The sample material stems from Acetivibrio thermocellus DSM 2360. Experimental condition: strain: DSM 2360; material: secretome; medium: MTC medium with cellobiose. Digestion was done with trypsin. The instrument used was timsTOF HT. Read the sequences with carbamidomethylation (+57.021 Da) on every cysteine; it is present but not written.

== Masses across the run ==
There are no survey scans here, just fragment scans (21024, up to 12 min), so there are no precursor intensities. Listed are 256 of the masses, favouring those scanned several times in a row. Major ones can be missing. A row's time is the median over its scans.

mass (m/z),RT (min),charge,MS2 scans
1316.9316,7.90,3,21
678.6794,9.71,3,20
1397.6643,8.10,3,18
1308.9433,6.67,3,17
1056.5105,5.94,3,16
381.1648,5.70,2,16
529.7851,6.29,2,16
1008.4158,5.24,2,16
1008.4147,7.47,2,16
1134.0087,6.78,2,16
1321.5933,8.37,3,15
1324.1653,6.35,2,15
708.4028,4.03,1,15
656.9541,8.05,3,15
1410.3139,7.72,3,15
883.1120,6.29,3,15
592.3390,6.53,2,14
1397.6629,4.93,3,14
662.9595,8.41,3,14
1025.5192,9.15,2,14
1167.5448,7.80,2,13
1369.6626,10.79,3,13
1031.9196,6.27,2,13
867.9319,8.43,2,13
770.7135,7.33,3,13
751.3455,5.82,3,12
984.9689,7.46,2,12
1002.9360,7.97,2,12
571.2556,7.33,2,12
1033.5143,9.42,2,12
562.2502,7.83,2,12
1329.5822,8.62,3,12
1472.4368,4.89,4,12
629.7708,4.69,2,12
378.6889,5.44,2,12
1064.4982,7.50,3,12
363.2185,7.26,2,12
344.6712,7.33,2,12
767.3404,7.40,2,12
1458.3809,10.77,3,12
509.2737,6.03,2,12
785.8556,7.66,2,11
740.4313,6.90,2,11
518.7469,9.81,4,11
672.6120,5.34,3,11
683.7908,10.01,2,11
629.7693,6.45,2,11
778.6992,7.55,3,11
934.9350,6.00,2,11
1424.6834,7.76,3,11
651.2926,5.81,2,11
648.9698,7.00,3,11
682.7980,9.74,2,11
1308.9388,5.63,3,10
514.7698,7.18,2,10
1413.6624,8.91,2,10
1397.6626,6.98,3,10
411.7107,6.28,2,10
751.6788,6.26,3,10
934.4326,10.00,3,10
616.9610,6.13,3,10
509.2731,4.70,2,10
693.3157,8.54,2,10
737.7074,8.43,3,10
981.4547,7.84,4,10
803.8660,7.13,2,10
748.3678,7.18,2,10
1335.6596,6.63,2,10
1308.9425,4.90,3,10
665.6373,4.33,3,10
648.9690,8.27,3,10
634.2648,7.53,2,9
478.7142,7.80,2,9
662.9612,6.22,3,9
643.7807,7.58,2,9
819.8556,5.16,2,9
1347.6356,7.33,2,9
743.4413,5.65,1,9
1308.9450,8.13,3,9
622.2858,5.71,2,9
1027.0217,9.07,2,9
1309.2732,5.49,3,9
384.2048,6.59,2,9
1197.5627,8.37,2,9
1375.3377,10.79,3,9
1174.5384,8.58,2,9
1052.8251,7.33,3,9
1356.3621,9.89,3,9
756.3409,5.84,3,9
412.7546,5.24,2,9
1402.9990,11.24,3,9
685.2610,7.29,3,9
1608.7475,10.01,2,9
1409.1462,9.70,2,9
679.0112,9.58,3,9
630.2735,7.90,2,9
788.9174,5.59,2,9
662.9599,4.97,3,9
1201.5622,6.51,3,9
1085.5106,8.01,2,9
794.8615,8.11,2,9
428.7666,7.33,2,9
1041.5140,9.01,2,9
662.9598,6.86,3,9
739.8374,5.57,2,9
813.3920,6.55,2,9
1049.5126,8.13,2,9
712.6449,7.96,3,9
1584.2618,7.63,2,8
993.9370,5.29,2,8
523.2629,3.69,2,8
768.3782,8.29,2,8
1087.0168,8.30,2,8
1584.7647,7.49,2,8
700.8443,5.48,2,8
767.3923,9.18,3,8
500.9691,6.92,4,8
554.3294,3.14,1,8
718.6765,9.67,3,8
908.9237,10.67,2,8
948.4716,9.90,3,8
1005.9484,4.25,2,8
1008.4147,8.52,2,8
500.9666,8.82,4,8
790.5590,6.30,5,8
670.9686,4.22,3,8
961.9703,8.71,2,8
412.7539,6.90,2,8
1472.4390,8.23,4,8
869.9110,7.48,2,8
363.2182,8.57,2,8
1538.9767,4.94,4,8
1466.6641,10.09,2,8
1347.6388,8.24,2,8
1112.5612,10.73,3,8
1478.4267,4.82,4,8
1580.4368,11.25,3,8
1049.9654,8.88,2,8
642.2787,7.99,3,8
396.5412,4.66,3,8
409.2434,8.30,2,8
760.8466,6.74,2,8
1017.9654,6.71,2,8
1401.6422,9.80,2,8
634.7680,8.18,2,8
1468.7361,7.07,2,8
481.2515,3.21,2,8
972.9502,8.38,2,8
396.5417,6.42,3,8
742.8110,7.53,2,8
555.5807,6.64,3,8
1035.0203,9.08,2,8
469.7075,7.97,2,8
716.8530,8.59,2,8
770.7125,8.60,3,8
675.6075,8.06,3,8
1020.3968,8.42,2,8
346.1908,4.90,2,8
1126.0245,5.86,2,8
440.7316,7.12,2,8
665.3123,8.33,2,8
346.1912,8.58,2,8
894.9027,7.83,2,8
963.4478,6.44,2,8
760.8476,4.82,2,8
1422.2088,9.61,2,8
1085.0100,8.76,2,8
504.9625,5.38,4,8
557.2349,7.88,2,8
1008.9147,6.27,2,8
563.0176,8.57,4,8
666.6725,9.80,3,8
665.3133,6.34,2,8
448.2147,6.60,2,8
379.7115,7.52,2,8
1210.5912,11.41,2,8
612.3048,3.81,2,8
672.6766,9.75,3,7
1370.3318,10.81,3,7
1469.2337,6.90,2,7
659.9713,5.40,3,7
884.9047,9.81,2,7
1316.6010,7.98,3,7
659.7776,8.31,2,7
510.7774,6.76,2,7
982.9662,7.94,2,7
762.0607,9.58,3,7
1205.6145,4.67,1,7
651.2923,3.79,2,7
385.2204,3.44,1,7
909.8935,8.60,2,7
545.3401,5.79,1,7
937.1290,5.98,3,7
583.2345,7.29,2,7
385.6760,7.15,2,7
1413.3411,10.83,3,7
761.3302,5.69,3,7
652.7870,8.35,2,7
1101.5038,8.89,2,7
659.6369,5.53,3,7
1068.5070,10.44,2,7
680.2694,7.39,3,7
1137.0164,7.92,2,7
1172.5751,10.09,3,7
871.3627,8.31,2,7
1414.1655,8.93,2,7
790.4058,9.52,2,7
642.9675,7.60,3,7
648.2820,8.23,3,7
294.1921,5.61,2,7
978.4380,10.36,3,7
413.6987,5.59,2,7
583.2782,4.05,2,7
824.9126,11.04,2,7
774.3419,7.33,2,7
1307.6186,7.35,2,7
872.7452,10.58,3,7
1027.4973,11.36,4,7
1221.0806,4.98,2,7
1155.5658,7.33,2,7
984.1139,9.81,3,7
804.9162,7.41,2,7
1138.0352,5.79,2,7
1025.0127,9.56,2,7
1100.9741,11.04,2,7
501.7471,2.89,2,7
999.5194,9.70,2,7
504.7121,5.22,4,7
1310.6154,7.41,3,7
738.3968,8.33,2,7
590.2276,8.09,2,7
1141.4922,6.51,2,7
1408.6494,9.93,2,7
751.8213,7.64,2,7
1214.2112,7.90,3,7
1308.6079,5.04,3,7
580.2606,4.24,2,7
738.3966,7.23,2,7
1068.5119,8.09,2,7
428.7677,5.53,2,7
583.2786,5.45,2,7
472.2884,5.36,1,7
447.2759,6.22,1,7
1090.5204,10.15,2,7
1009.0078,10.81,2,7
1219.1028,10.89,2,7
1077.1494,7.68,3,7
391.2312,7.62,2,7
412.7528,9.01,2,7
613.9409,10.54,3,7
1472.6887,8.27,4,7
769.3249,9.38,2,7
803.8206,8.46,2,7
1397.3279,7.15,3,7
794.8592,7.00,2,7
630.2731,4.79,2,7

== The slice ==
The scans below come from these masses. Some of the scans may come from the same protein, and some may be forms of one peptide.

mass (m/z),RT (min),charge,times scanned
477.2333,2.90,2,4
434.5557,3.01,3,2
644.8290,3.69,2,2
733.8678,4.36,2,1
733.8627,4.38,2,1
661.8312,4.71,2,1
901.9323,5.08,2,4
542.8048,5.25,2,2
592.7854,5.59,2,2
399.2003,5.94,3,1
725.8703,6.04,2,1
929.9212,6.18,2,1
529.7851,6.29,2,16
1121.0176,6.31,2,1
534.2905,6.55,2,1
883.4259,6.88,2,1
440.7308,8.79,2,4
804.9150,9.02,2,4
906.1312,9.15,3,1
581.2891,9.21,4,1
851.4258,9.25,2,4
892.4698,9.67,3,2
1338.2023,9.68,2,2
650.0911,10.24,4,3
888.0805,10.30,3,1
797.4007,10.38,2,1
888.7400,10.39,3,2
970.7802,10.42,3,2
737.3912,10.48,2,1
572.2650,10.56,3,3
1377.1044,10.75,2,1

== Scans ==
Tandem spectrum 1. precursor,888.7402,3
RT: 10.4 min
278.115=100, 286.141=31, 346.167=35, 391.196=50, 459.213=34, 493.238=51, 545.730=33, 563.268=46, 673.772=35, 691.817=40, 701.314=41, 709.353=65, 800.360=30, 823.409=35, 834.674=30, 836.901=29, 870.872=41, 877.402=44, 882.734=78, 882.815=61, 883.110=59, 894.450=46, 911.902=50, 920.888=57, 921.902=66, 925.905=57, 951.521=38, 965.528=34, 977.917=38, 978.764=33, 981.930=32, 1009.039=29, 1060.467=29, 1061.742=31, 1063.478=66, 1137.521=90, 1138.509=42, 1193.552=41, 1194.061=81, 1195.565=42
Annotation:
- y6, 709.353
- y17^2+, 925.905
- y20^2+ +FYL, 1137.521
- y21^2+ +I, 1194.061
- b2 +YN, 278.115
- b3 +I, 391.196
- b12^2+, 691.817
- b16^2+, 921.902
- precursor-H2O^3+, 882.734
- internal EN[+0.9840]TI, 459.213
First choice: YNIFYLMHGGGEN[+0.9840]EN[+0.9840]TIFSNDVK
Probability correct: 15%
Could also be: YNIFYLMHGGGEN[+0.9840]ENTIFSN[+0.9840]DVK, probability 15%; YNIFYLMHGGGEN[+0.9840]ENTIFSNDVK selected as M+1, probability 10%; YNIFYLMHGGGENEN[+0.9840]TIFSN[+0.9840]DVK, probability 10%
Protein: Beta-xylanase (Cthe_0912, A3DDW7), if the peptide is right

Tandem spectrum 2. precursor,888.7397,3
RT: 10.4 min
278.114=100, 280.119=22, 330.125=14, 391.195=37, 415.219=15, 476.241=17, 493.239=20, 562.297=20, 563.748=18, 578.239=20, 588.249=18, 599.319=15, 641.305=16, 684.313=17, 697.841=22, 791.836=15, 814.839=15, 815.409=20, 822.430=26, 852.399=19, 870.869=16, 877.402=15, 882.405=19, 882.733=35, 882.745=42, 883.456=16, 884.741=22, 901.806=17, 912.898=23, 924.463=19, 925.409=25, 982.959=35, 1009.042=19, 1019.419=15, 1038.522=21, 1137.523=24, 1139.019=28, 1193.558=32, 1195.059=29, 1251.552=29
Annotation:
- y4, 476.241
- y8, 924.463
- y9 +N, 1038.522
- y11^2+ +NE, 641.305
- y17^2+, 925.409
- y21^2+, 1193.558
- b2 +YN, 278.114
- b3 +I, 391.195
- b5-NH3, 684.313
- precursor-H2O^3+, 882.405
- precursor-NH3^3+, 882.733
- precursor-H2O^3+ isotope, 882.745
First choice: YNIFYLMHGGGENENTIFSN[+0.9840]DVK selected as M+1
Probability correct: 35%
Protein: Beta-xylanase (Cthe_0912, A3DDW7), if the peptide is right

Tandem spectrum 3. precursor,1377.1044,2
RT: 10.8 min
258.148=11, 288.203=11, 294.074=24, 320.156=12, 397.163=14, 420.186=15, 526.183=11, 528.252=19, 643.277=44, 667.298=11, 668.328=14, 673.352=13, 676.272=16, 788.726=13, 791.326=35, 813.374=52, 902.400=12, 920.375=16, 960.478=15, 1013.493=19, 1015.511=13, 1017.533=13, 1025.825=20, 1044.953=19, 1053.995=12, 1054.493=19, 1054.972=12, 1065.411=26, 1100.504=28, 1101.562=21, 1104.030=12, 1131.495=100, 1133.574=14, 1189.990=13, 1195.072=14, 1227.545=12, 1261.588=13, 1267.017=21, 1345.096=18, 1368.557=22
Annotation:
- y3 +YW[+31.9898]K, 528.252
- y4 +D, 643.277
- y6 +GI, 813.374
- y8 +LS, 1013.493
- y10 +TF, 1261.588
- y18^2+, 1131.495
- b3 +GYV, 320.156
- b8, 791.326
- b9 +E, 920.375
- b10-H2O, 1065.411
- precursor-CH4SO^2+, 1345.096
First choice: GYVGDPSDEYYM[+15.9949]VTFLSGIDYW[+31.9898]K
Probability correct: 35%
Protein: Periplasmic binding protein/LacI transcriptional regulator (Cthe_0393, A3DCF2), if the peptide is right

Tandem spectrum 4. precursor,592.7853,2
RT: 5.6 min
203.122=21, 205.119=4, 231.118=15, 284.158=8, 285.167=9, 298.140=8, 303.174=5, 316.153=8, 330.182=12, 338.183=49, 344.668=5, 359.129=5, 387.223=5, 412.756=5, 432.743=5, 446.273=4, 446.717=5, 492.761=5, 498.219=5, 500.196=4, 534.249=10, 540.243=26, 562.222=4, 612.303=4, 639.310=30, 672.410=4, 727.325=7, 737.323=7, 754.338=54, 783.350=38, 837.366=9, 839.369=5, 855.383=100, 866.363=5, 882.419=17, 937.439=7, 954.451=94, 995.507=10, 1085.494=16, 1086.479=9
Annotation:
- y2 +YR, 338.183
- y4 +SD, 540.243
- y5 +V, 639.310
- y6 +D, 754.338
- y7 +T, 855.383
- y8 +V, 954.451
- y9 +M, 1085.494
- b2 +VM, 231.118
- b3 +V, 330.182
- y7-H2O, 837.366
- y8-NH3, 937.439
- y9-H2O^2+, 534.249
- a2, 203.122
- internal VTD-H2O, 298.140
- internal VTD, 316.153
First choice: VMVTDVSDYR
Probability correct: 99%
Protein: Alcohol dehydrogenase GroES domain protein (Cthe_0388, A3DCE7)

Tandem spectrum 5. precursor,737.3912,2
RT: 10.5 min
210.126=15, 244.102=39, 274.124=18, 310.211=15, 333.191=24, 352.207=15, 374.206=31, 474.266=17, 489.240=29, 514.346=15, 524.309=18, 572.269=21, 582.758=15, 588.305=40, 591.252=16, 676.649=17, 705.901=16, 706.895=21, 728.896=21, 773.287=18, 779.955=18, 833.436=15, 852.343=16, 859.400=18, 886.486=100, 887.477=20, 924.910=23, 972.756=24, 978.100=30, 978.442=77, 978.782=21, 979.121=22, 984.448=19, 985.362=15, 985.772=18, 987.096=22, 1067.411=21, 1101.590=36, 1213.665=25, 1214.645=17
Annotation:
- y4, 474.266
- y8, 886.486
- y11 +LDV, 1213.665
- b3 +IM[+15.9949]L, 374.206
- b4 +D, 489.240
- b5 +V, 588.305
- b3-CH4SO, 310.211
- b5-CH4SO, 524.309
First choice: IM[+15.9949]LDVPAMIIEGR
Probability correct: 90%
Protein: Copper amine oxidase-like domain-containing protein (Cthe_1912, A3DGQ2)

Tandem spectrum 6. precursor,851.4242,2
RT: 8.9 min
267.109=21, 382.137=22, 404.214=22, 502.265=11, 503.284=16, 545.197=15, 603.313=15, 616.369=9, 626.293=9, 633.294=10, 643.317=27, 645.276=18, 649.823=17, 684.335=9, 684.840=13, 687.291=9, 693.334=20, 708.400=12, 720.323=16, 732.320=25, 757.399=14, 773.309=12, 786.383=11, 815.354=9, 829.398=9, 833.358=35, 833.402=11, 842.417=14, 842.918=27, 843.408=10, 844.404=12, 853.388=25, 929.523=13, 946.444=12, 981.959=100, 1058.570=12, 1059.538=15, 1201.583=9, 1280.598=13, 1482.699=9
Annotation:
- y4, 404.214
- y5 +V, 503.284
- y6 +L, 616.369
- y9 +AIE, 929.523
- y10 +E, 1058.570
- b2 +HE, 267.109
- b3 +D, 382.137
- b4 +Y, 545.197
- b6 +VE, 773.309
- b11^2+, 649.823
- b11-H2O, 1280.598
- precursor-H2O^2+, 842.417
- precursor-NH3^2+, 842.918
First choice: HEDYVEAIELVEAGK
Probability correct: 99%
Protein: Alcohol dehydrogenase GroES domain protein (Cthe_0388, A3DCE7)

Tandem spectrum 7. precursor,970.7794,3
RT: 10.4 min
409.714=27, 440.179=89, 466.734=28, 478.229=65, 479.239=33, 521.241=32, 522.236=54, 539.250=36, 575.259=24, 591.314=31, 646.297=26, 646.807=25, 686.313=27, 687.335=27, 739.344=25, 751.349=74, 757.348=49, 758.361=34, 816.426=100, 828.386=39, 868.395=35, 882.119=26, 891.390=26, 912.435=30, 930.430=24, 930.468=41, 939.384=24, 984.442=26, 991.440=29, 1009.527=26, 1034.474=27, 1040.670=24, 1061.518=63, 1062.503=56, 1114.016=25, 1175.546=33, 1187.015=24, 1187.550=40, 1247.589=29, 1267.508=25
Annotation:
- y4, 478.229
- y5 +I, 591.314
- y7 +PQ, 816.426
- y8 +N, 930.468
- y9 +M, 1061.518
- y10 +N, 1175.546
- y18^2+, 991.440
- b3 +EYF, 440.179
- b4 +V, 539.250
- b5 +F, 686.313
- b6 +A, 757.348
- b7 +A, 828.386
- b4-H2O, 521.241
- b6-H2O, 739.344
First choice: EYFVFAATGSEDIAYANMNPQIEAMK
Probability correct: 90%
Protein: Beta-xylanase (Cthe_0912, A3DDW7)

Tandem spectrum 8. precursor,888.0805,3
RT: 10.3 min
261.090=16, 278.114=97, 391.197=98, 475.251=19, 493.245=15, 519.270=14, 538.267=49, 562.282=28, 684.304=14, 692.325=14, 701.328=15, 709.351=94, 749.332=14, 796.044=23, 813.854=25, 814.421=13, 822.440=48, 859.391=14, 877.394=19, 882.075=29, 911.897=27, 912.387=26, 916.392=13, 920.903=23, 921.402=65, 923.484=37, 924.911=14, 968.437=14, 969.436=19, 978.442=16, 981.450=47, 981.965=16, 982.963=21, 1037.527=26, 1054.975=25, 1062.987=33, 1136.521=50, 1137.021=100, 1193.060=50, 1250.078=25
Annotation:
- y4, 475.251
- y5 +S, 562.282
- y6 +F, 709.351
- y7 +I, 822.440
- y8 +T, 923.484
- y9 +N, 1037.527
- y9^2+, 519.270
- y16^2+, 859.391
- y17^2+ +M, 924.911
- y18^2+ +L, 981.450
- y19^2+ +Y, 1062.987
- y20^2+ +F, 1136.521
- y21^2+ +I, 1193.060
- y22^2+ +N, 1250.078
- b2 +YN, 278.114
- b3 +I, 391.197
- b4 +F, 538.267
- b5 +Y, 701.328
- b6 +L, 814.421
- b16^2+, 920.903
- y6-NH3, 692.325
- y17-NH3^2+, 916.392
- b2-NH3, 261.090
- b5-NH3, 684.304
- b16-H2O^2+, 911.897
- b16-NH3^2+, 912.387
- b17-H2O^2+, 968.437
- precursor-H2O^3+, 882.075
- y20^2+ isotope, 1137.021
First choice: YNIFYLMHGGGENENTIFSNDVK
Probability correct: 99%
Protein: Beta-xylanase (Cthe_0912, A3DDW7)

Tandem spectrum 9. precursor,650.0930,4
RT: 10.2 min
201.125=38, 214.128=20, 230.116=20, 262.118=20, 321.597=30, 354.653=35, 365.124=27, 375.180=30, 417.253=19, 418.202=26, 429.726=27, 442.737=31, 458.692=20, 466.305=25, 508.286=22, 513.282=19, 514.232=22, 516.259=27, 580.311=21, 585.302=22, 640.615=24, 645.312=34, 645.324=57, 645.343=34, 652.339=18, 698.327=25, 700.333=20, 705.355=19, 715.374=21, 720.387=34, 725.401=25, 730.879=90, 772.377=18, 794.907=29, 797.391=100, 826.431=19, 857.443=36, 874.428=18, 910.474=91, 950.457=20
Annotation:
- y7, 720.387
- y8 +H, 857.443
- y12^2+, 645.324
- y15^2+ +EGL, 794.907
- b7, 797.391
- b8 +I, 910.474
First choice: VIHENFGIVEGLMTTVHATTATQK
Probability correct: 90%
Protein: Glyceraldehyde-3-phosphate dehydrogenase (Cthe_0137, A3DBP9)

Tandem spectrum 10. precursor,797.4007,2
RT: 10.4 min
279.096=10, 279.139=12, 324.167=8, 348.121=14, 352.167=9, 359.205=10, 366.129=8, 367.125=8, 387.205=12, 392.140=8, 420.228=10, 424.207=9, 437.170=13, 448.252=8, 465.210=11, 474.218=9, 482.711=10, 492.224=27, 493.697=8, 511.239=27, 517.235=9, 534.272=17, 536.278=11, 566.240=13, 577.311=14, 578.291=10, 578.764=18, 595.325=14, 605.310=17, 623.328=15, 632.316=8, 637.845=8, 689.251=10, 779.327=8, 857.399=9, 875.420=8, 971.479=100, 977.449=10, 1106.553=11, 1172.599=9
Annotation:
- y9, 971.479
- b3 +GFF, 352.167
- b6 +ASI, 623.328
- y8-NH3, 857.399
- y10-NH3^2+, 534.272
- b5-H2O, 492.224
- b6-H2O, 605.310
- a3, 324.167
- a6, 595.325
First choice: GFFASIPGELEEAAR
Probability correct: 60%
Protein: Binding-protein-dependent transport systems inner membrane component (Cthe_1018, A3DE71), if the peptide is right

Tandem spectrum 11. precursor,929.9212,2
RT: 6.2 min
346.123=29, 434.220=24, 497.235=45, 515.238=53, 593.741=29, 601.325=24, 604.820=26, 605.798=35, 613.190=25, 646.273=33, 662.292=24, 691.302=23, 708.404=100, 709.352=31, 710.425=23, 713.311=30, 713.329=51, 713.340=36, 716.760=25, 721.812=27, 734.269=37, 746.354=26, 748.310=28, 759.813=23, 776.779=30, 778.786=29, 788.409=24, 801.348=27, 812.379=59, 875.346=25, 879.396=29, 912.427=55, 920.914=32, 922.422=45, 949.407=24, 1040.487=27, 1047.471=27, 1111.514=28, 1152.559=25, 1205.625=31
Annotation:
- y4, 434.220
- y7 +TYN, 812.379
- y9 +EV, 1040.487
- y10 +A, 1111.514
- y16^2+, 879.396
- b6, 691.302
- b7 +G, 748.310
- b10 +AEV, 1047.471
- b8-H2O, 801.348
- precursor-H2O^2+, 920.914
- internal SEE, 346.123
First choice: TISEEMGAEVTYNDATK
Probability correct: 90%
Protein: Copper amine oxidase-like domain-containing protein (Cthe_1912, A3DGQ2)

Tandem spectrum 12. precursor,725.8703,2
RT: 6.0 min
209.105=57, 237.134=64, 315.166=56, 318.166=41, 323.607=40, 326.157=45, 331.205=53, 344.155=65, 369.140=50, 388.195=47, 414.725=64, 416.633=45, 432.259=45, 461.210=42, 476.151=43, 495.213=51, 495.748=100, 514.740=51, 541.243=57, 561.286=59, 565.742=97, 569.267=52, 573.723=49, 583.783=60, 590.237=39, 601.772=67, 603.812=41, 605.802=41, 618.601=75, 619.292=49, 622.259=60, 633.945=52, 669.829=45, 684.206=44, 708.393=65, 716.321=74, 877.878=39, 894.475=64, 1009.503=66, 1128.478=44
Annotation:
- y10^2+, 569.267
First choice: TIVNNSITQSMSR
Probability correct: 60%
Protein: Protein-export membrane protein SecF (secF, A3DDV8), if the peptide is right

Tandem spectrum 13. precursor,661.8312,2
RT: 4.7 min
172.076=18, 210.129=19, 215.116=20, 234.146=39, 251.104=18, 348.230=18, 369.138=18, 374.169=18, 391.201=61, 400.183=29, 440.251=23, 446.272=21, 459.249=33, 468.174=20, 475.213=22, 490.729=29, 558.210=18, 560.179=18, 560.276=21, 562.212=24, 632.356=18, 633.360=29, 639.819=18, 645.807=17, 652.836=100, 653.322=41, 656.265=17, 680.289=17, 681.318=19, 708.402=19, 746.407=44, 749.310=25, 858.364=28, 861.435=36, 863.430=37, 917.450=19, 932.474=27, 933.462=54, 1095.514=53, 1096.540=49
Annotation:
- y2 +SK, 234.146
- y6, 632.356
- y7 +N, 746.407
- y8 +D, 861.435
- y9 +A, 932.474
- b3 +QVY, 391.201
- y4-NH3, 459.249
- b3-NH3, 374.169
- precursor-H2O^2+, 652.836
- precursor-NH3^2+, 653.322
- internal NGVE, 400.183
First choice: QVYADNGVELSK
Probability correct: 99%
Protein: Carbohydrate binding family 25 (Cthe_3163, A3DK79)

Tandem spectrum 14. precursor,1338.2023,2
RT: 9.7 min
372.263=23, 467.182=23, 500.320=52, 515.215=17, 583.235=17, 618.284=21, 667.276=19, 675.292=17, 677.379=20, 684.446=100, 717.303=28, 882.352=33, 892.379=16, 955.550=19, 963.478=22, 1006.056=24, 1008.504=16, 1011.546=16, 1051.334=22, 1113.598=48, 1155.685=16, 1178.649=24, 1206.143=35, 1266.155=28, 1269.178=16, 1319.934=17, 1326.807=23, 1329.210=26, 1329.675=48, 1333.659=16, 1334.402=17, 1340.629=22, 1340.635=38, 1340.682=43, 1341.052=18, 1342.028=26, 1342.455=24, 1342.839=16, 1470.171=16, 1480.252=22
Annotation:
- y3 +KPK, 372.263
- y4 +Q, 500.320
- y6 +IA, 684.446
- y21^2+, 1113.598
- y23^2+ +GQ, 1206.143
- b8, 882.352
- precursor-H2O^2+, 1329.210
- precursor-NH3^2+, 1329.675
First choice: YTGQTDTDVSGQVAVLEQVIAQKPK
Probability correct: 90%
Protein: Periplasmic binding protein/LacI transcriptional regulator (Cthe_0393, A3DCF2)

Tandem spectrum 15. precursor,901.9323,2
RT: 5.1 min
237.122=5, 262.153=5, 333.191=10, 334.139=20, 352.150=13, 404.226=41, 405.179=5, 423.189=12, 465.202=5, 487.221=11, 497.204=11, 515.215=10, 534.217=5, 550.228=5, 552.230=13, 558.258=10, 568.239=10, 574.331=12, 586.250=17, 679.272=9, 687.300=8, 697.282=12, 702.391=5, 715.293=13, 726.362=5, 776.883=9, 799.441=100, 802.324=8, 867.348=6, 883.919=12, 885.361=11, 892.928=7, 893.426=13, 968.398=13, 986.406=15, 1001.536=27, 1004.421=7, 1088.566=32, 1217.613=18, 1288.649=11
Annotation:
- y2 +SR, 262.153
- y3 +A, 333.191
- y4 +A, 404.226
- y6 +GI, 574.331
- y7 +Q, 702.391
- y8 +P, 799.441
- y10 +TT, 1001.536
- y11 +S, 1088.566
- y12 +E, 1217.613
- y13 +A, 1288.649
- y14^2+ +Y, 726.362
- y15^2+ +T, 776.883
- b3 +YST, 352.150
- b4 +Y, 515.215
- b5 +A, 586.250
- b6 +E, 715.293
- b7 +S, 802.324
- b9 +TT, 1004.421
- b3-H2O, 334.139
- b4-H2O, 497.204
- b5-H2O, 568.239
- b6-H2O, 697.282
- b8-H2O, 885.361
- b9-H2O, 986.406
- a4, 487.221
- a5, 558.258
- a6, 687.300
- precursor-H2O^2+, 892.928
- precursor-NH3^2+, 893.426
- internal STYA, 423.189
First choice: YSTYAESTTPQGIAASR
Probability correct: 99%
Protein: Beta-xylanase (Cthe_0912, A3DDW7)

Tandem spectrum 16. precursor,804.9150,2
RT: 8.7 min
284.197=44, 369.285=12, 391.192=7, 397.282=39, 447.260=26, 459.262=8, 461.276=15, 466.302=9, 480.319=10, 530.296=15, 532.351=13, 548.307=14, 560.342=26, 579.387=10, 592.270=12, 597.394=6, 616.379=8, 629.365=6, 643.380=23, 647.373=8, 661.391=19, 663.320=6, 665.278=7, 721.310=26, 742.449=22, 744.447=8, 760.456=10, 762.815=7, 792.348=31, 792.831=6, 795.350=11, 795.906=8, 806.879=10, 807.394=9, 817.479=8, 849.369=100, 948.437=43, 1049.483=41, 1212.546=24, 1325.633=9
Annotation:
- y3 +ESR, 391.192
- y5 +NS, 592.270
- y6 +E, 721.310
- y7 +A, 792.348
- y8 +G, 849.369
- y9 +V, 948.437
- y10 +T, 1049.483
- y11 +Y, 1212.546
- y12 +L, 1325.633
- y12^2+, 663.320
- b3 +IAV, 284.197
- b4 +L, 397.282
- b5 +Y, 560.342
- b6 +T, 661.391
- b7 +V, 760.456
- b8 +G, 817.479
- b6-H2O, 643.380
- b7-H2O, 742.449
- a4, 369.285
- a5, 532.351
- precursor-H2O^2+, 795.906
- internal AVLY, 447.260
First choice: IAVLYTVGAENSESR
Probability correct: 99%
Protein: Periplasmic binding protein/LacI transcriptional regulator (Cthe_0393, A3DCF2)

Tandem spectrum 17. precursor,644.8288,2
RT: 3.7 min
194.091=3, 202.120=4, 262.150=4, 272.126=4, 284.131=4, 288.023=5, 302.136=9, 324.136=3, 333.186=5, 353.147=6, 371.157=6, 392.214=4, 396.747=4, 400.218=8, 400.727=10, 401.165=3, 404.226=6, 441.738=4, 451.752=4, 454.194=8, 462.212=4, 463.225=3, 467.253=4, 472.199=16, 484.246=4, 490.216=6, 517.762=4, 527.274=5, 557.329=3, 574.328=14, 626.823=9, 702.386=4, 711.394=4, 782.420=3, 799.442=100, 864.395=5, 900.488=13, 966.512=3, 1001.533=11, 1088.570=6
Compared with scan 15, this peptide measures about 514.21 Da lighter. The peaks in common include scan 15's y2, y3, y4, y6, y7, y8, y10 and y11. Moved by the same mass: scan 15's b9 to 490.216 (b5 here).
Annotation:
- y2 +SR, 262.150
- y3 +A, 333.186
- y4 +A, 404.226
- y6 +GI, 574.328
- y7 +Q, 702.386
- y8 +P, 799.442
- y8^2+, 400.218
- y9 +T, 900.488
- y10 +T, 1001.533
- y11 +S, 1088.570
- b5, 490.216
- y8-NH3, 782.420
- y9-H2O^2+, 441.738
- b4-H2O, 371.157
- b5-H2O, 472.199
First choice: AESTTPQGIAASR
Probability correct: 99%
Protein: Beta-xylanase (Cthe_0912, A3DDW7)

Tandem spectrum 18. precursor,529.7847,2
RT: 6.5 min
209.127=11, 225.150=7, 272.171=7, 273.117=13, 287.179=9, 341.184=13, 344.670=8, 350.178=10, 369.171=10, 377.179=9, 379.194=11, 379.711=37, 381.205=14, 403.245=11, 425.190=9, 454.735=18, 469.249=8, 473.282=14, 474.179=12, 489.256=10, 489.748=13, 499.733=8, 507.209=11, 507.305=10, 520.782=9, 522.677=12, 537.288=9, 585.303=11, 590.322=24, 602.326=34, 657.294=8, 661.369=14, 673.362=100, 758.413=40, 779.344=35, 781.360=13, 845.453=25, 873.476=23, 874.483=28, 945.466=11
Annotation:
- y4, 473.282
- y5 +E, 602.326
- y6 +A, 673.362
- y8 +SI, 873.476
- b3 +ANS, 273.117
- y5-NH3, 585.303
- precursor-H2O^2+, 520.782
First choice: ANSIAEAINR
Probability correct: 99%
Protein: Beta-xylanase (Cthe_0912, A3DDW7)

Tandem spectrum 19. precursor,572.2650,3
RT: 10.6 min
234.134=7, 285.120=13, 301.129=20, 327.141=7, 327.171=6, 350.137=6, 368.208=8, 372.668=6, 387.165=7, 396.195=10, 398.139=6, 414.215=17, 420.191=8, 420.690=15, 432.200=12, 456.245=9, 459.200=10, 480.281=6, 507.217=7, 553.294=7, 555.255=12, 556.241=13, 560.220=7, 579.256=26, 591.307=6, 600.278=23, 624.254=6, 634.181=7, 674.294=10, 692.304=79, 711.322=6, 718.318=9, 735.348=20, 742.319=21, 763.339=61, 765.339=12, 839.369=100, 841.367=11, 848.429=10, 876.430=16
Annotation:
- y2 +HE, 285.120
- y4 +FF, 579.256
- y5 +Y, 742.319
- y6 +P, 839.369
- y6^2+, 420.191
- b2 +HY, 301.129
- b3 +I, 414.215
- b5 +YD, 692.304
- b6 +A, 763.339
- b7 +L, 876.430
- b5-H2O, 674.294
- a6, 735.348
- a7, 848.429
- internal YDA, 350.137
- internal FFH, 432.200
First choice: HYIYDALPYFFHE
Probability correct: 99%
Protein: Beta-xylanase (Cthe_0912, A3DDW7)

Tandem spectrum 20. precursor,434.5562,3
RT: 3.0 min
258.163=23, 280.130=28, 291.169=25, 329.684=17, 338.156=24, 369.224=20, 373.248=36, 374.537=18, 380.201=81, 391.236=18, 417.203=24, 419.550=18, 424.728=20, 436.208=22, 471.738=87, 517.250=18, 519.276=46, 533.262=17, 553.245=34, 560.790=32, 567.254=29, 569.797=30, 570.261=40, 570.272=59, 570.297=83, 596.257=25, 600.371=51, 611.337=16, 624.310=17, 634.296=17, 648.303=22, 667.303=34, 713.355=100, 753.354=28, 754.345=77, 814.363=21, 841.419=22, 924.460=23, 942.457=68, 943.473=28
Annotation:
- y3 +SGK, 291.169
- y5 +EV, 519.276
- y7 +GH, 713.355
- y8 +Q, 841.419
- y9 +T, 942.457
- y9^2+, 471.738
- y11^2+ +PV, 569.797
- y11^3+, 380.201
- y9-H2O, 924.460
- y11-H2O^2+, 560.790
First choice: YPVTQGHEVSGK
Probability correct: 99%
Protein: Alcohol dehydrogenase GroES domain protein (Cthe_0388, A3DCE7)

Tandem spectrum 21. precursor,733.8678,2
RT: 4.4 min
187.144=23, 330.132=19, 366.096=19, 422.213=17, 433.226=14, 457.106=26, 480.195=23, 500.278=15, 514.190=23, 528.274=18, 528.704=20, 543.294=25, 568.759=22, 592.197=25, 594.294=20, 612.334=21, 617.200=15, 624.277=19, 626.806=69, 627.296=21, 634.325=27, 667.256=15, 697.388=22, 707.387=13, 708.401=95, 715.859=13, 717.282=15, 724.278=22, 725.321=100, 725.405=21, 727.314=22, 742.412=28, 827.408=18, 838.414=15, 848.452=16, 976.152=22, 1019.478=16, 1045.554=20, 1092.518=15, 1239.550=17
Annotation:
- y5, 624.277
- y6 +T, 725.321
- y7 +I, 838.414
- y11^2+, 626.806
- b7, 742.412
- y10-NH3^2+, 568.759
- a2, 187.144
First choice: TIVNNSITQSM[+15.9949]SR
Probability correct: 90%
Protein: Protein-export membrane protein SecF (secF, A3DDV8)

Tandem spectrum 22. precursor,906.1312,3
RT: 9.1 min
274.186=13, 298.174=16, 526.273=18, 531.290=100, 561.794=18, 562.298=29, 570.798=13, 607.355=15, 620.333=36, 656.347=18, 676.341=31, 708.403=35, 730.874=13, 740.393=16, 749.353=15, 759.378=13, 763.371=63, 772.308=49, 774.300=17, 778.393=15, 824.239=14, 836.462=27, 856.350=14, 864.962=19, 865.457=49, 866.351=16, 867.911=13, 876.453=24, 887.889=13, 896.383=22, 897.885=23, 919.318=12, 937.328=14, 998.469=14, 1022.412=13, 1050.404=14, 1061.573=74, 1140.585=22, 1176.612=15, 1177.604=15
Annotation:
- y2 +VR, 274.186
- y5 +YGI, 607.355
- y7 +TQ, 836.462
- y9 +PQ, 1061.573
- y9^2+, 531.290
- b7, 740.393
- b11, 1140.585
First choice: IVLQGNDIESAVAETDPQTQYGIVR
Probability correct: 85%
Protein: Protein translocase subunit SecD (secD, A3DDV9)

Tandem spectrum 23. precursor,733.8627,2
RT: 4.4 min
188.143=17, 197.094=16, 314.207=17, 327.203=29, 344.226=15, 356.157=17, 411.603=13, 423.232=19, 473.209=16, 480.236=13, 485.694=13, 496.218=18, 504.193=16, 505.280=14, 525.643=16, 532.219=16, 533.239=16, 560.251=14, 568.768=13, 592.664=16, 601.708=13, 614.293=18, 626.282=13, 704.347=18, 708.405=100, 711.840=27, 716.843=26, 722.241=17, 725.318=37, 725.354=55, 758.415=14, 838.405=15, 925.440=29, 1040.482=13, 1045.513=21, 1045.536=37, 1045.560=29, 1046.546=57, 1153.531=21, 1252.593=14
Annotation:
- y4, 496.218
- y6 +TQ, 725.318
- y7 +I, 838.405
- y8 +S, 925.440
- y10 +NN, 1153.531
- y11 +V, 1252.593
- b3 +TIV, 314.207
- precursor-NH3^2+, 725.354
- internal IVN, 327.203
First choice: TIVNNSITQSM[+15.9949]SR
Probability correct: 99%
Protein: Protein-export membrane protein SecF (secF, A3DDV8)

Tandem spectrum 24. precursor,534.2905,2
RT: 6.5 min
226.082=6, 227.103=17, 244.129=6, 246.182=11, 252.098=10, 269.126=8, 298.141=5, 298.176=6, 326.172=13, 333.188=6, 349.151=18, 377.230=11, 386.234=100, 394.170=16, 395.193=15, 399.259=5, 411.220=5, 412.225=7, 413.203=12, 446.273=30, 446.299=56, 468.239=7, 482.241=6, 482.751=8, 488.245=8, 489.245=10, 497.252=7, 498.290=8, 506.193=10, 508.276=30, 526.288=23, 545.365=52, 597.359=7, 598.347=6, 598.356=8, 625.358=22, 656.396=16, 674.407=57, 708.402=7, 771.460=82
Annotation:
- y2 +VK, 246.182
- y4 +SL, 446.299
- y5 +V, 545.365
- y6 +E, 674.407
- y7 +P, 771.460
- y7^2+, 386.234
- b2 +[-17.0265]-QN, 226.082
- b4 +AP, 394.170
- y6-H2O, 656.396
- y7-H2O^2+, 377.230
- b5-NH3, 506.193
- a3, 269.126
- internal PE, 227.103
- internal APE, 298.141
- internal PEV, 326.172
- internal VSLV, 399.259
- internal PEVS, 413.203
- internal PEVSL, 526.288
- internal PEVSLV, 625.358
First choice: [-17.0265]-QNAPEVSLVK
Probability correct: 99%
Protein: Periplasmic binding protein/LacI transcriptional regulator (Cthe_0393, A3DCF2)

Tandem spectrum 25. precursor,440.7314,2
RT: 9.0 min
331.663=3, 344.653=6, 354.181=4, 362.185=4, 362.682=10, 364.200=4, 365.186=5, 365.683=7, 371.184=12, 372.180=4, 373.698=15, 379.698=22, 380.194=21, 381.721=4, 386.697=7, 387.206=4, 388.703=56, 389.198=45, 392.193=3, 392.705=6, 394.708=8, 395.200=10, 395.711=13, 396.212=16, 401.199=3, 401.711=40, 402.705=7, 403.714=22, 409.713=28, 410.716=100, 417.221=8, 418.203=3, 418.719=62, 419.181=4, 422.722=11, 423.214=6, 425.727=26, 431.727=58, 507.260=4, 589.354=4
Annotation: nothing assigned
First choice: no reliable match

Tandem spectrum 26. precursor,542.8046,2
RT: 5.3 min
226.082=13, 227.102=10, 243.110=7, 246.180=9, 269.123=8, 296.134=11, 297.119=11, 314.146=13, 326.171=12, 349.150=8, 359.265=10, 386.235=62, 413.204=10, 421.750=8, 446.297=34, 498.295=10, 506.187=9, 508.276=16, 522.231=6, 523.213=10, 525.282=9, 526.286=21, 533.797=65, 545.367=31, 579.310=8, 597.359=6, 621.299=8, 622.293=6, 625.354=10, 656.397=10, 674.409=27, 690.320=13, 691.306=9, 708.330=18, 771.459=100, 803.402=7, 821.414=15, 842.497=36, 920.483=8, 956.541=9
Relative to scan 24, the neutral mass is about 17.03 Da heavier. The peaks in common include that scan's y2, y4, y5, y6, y7 and y7^2+. Moved by the same mass: that scan's b2 to 243.110.
Annotation:
- y2 +VK, 246.180
- y3 +L, 359.265
- y4 +S, 446.297
- y5 +V, 545.367
- y6 +E, 674.409
- y7 +P, 771.459
- y7^2+, 386.235
- y8 +A, 842.497
- y8^2+, 421.750
- y9 +N, 956.541
- b2 +QN, 243.110
- b3 +A, 314.146
- y6-H2O, 656.397
- b2-NH3, 226.082
- b3-H2O, 296.134
- b3-NH3, 297.119
- b5-H2O, 522.231
- b5-NH3, 523.213
- b6-H2O, 621.299
- b7-H2O, 708.330
- b8-H2O, 821.414
- b9-H2O, 920.483
- precursor-H2O^2+, 533.797
- internal PE, 227.102
- internal PEV, 326.171
- internal PEVS, 413.204
- internal PEVSL, 526.286
- internal PEVSLV, 625.354
First choice: QNAPEVSLVK
Probability correct: 99%
Protein: Periplasmic binding protein/LacI transcriptional regulator (Cthe_0393, A3DCF2)

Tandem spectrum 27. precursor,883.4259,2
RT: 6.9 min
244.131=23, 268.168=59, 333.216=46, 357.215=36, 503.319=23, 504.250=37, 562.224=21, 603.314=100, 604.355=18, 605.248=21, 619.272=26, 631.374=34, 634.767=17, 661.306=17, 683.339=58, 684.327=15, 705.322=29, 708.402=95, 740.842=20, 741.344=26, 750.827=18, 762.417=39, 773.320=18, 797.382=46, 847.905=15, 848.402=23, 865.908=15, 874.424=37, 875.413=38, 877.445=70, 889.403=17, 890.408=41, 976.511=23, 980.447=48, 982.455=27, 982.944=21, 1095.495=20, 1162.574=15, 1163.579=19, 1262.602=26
Annotation:
- y3 +SVK, 333.216
- y5 +GL, 503.319
- y6 +Q, 631.374
- y7 +M, 762.417
- y8 +D, 877.445
- y9 +V, 976.511
- y12 +DGN, 1262.602
- y13^2+ +M[+15.9949], 705.322
- y14^2+ +A, 740.842
- y15^2+ +L, 797.382
- y16^2+ +T, 847.905
- b4, 357.215
- b5 +M[+15.9949], 504.250
- b6 +D, 619.272
- b9 +GNV, 889.403
- b3-H2O, 268.168
- b8-NH3, 773.320
- precursor-H2O^2+, 874.424
- y14^2+ isotope, 741.344
- y16^2+ isotope, 848.402
First choice: ATLAM[+15.9949]DGNVDMQGLSVK
Probability correct: 99%
Protein: Copper amine oxidase-like domain-containing protein (Cthe_1912, A3DGQ2)

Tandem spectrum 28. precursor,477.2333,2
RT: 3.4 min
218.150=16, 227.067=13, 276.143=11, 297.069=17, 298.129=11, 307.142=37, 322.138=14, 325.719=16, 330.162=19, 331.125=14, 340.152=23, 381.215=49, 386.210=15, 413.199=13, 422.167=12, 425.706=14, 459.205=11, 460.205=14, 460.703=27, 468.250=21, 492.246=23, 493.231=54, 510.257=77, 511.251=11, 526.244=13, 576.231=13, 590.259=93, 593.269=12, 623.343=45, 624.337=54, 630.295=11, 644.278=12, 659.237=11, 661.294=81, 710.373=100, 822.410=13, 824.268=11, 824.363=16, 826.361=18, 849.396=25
Annotation:
- y2 +AK, 218.150
- y3 +Y, 381.215
- y4 +E, 510.257
- y5 +I, 623.343
- y6 +S, 710.373
- b3 +NES, 331.125
- y4-H2O, 492.246
- y4-NH3, 493.231
- b2-NH3, 227.067
First choice: NESIEYAK
Probability correct: 99%
Protein: Protein translocase subunit SecD (secD, A3DDV9)

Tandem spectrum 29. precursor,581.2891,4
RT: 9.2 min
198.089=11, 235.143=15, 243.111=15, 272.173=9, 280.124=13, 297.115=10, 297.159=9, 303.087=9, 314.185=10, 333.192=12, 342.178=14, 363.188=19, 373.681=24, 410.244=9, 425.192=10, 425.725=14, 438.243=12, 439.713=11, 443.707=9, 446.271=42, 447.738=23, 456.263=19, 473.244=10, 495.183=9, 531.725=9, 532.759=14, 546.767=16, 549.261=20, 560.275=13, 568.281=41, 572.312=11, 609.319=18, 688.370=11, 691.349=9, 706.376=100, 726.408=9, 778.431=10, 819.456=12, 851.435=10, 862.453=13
Annotation: nothing assigned
First choice: none found

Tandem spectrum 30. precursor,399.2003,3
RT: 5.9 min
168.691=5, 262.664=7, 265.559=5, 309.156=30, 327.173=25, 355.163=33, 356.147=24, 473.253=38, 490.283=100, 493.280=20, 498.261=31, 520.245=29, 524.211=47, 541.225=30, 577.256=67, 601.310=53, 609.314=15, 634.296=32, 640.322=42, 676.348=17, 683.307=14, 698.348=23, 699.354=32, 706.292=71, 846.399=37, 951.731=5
Annotation:
- y4, 490.283
- y6 +GE, 676.348
- b4, 520.245
- b5 +G, 577.256
- b6 +E, 706.292
- y4-NH3, 473.253
- y5-H2O, 601.310
- b3-H2O, 355.163
- b3-NH3, 356.147
First choice: KEDFGEAMLR
Probability correct: 75%
Protein: Alcohol dehydrogenase GroES domain protein (Cthe_0388, A3DCE7), if the peptide is right

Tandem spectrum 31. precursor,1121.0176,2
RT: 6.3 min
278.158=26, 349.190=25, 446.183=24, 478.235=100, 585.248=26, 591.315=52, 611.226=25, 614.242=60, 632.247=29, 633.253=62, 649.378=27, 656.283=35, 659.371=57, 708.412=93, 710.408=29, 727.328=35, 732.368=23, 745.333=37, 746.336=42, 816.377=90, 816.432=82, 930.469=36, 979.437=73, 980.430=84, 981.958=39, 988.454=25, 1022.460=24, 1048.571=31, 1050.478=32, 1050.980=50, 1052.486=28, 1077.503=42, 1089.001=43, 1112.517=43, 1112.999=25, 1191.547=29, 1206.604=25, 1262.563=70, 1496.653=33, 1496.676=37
Against scan 7, the neutral mass is about 669.30 Da lighter. The peaks in common include scan 7's y4, y5, y7 and y8.
Annotation:
- y2 +MK, 278.158
- y3 +A, 349.190
- y4 +E, 478.235
- y5 +I, 591.315
- y7 +PQ, 816.432
- y8 +N, 930.469
- y9 +M[+15.9949], 1077.503
- y10 +N, 1191.547
- y11 +A, 1262.563
- y13 +AY, 1496.676
- b7, 632.247
- b8 +I, 745.333
- b9 +A, 816.377
- b10 +Y, 979.437
- b11 +A, 1050.478
- b7-H2O, 614.242
- b8-H2O, 727.328
- precursor-NH3^2+, 1112.517
First choice: AATGSEDIAYANM[+15.9949]NPQIEAMK
Probability correct: 99%
Protein: Beta-xylanase (Cthe_0912, A3DDW7)

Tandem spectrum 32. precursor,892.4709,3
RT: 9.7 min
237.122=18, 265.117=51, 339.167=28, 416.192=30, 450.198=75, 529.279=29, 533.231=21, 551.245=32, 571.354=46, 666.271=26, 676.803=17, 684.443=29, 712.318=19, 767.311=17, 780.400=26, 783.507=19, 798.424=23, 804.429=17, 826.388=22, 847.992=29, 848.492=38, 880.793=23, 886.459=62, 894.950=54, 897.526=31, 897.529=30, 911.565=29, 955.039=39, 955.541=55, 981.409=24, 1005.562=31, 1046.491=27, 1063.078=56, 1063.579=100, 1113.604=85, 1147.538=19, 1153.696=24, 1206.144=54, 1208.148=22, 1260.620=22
Same neutral mass as scan 14, in a different charge state and at about the same time. The peaks in common include scan 14's y6, y21^2+ and y23^2+.
Annotation:
- y5, 571.354
- y6 +I, 684.443
- y7 +V, 783.507
- y8 +Q, 911.565
- y10 +LE, 1153.696
- y16^2+, 847.992
- y17^2+ +V, 897.529
- y18^2+ +D, 955.039
- y19^2+ +T, 1005.562
- y20^2+ +D, 1063.078
- y21^2+ +T, 1113.604
- y23^2+ +GQ, 1206.144
- y23^3+, 804.429
- b2 +YT, 265.117
- b4 +GQ, 450.198
- b5 +T, 551.245
- b6 +D, 666.271
- b9 +TDV, 981.409
- b5-H2O, 533.231
- a2, 237.122
- precursor-H2O^3+, 886.459
- y16^2+ isotope, 848.492
- y18^2+ isotope, 955.541
- y20^2+ isotope, 1063.579
First choice: YTGQTDTDVSGQVAVLEQVIAQKPK
Probability correct: 99%
Protein: Periplasmic binding protein/LacI transcriptional regulator (Cthe_0393, A3DCF2)

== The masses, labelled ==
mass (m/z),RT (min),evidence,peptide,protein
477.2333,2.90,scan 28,NESIEYAK,secD
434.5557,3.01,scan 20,YPVTQGHEVSGK,Alcohol dehydrogenase GroES domain protein (A3DCE7)
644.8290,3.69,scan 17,AESTTPQGIAASR,Beta-xylanase (A3DDW7)
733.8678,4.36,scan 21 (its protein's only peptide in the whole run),TIVNNSITQSM[+15.9949]SR,secF (rests on one peptide)
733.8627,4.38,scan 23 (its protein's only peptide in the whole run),TIVNNSITQSM[+15.9949]SR,secF (rests on one peptide)
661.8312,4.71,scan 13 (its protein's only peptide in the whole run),QVYADNGVELSK,Carbohydrate binding family 25 (A3DK79) (rests on one peptide)
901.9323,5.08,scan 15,YSTYAESTTPQGIAASR,Beta-xylanase (A3DDW7)
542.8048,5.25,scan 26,QNAPEVSLVK,Periplasmic binding protein/LacI transcriptional regulator (A3DCF2)
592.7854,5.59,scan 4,VMVTDVSDYR,Alcohol dehydrogenase GroES domain protein (A3DCE7)
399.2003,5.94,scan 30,KEDFGEAMLR (uncertain),"Alcohol dehydrogenase GroES domain protein (A3DCE7), if the peptide is right"
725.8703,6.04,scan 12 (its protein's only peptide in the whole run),TIVNNSITQSMSR (uncertain),"secF, if the peptide is right (rests on one peptide)"
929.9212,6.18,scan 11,TISEEMGAEVTYNDATK,Copper amine oxidase-like domain-containing protein (A3DGQ2)
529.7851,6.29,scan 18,ANSIAEAINR,Beta-xylanase (A3DDW7)
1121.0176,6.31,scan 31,AATGSEDIAYANM[+15.9949]NPQIEAMK,Beta-xylanase (A3DDW7)
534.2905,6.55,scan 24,[-17.0265]-QNAPEVSLVK,Periplasmic binding protein/LacI transcriptional regulator (A3DCF2)
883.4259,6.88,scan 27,ATLAM[+15.9949]DGNVDMQGLSVK,Copper amine oxidase-like domain-containing protein (A3DGQ2)
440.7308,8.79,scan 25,no label,-
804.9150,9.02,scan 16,IAVLYTVGAENSESR,Periplasmic binding protein/LacI transcriptional regulator (A3DCF2)
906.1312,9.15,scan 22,IVLQGNDIESAVAETDPQTQYGIVR,secD
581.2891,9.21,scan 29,no label,-
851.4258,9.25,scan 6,HEDYVEAIELVEAGK,Alcohol dehydrogenase GroES domain protein (A3DCE7)
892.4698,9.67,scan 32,YTGQTDTDVSGQVAVLEQVIAQKPK,Periplasmic binding protein/LacI transcriptional regulator (A3DCF2)
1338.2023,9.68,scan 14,YTGQTDTDVSGQVAVLEQVIAQKPK,Periplasmic binding protein/LacI transcriptional regulator (A3DCF2)
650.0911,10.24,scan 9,VIHENFGIVEGLMTTVHATTATQK,Glyceraldehyde-3-phosphate dehydrogenase (A3DBP9)
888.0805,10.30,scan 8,YNIFYLMHGGGENENTIFSNDVK,Beta-xylanase (A3DDW7)
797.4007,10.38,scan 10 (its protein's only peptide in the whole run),GFFASIPGELEEAAR (uncertain),"Binding-protein-dependent transport systems inner membrane component (A3DE71), if the peptide is right (rests on one peptide)"
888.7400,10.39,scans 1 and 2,YNIFYLMHGGGENENTIFSN[+0.9840]DVK selected as M+1 (only a guess),"Beta-xylanase (A3DDW7), if the peptide is right"
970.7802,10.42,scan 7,EYFVFAATGSEDIAYANMNPQIEAMK,Beta-xylanase (A3DDW7)
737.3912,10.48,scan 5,IM[+15.9949]LDVPAMIIEGR,Copper amine oxidase-like domain-containing protein (A3DGQ2)
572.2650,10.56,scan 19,HYIYDALPYFFHE,Beta-xylanase (A3DDW7)
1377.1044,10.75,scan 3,GYVGDPSDEYYM[+15.9949]VTFLSGIDYW[+31.9898]K (only a guess),"Periplasmic binding protein/LacI transcriptional regulator (A3DCF2), if the peptide is right"

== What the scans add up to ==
- Scans 4, 6 and 20: 3 peptides of Alcohol dehydrogenase GroES domain protein (Cthe_0388, A3DCE7). These scans cover residues 53-64, 188-197 and 288-302 of its 344 residues. Scan 30 may belong here too.
- Scans 5, 11 and 27: 3 peptides of Copper amine oxidase-like domain-containing protein (Cthe_1912, A3DGQ2). These scans cover residues 94-110, 451-467 and 494-506 of its 535 residues.
- Scans 7, 8, 15, 17, 18, 19 and 31: 7 peptides of Beta-xylanase (Cthe_0912, A3DDW7). These scans cover residues 857-879, 929-945, 991-1000, 1007-1032 and 1065-1077 of its 1077 residues. Scans 1 and 2 may belong here too.
- Scans 14, 16, 24, 26 and 32: 3 peptides of Periplasmic binding protein/LacI transcriptional regulator (Cthe_0393, A3DCF2). These scans cover residues 74-98, 165-179 and 189-198 of its 321 residues. Scan 3 may belong here too.
- Scans 22 and 28: 2 peptides of Protein translocase subunit SecD (secD, A3DDV9). These scans cover residues 151-175 and 232-239 of its 445 residues.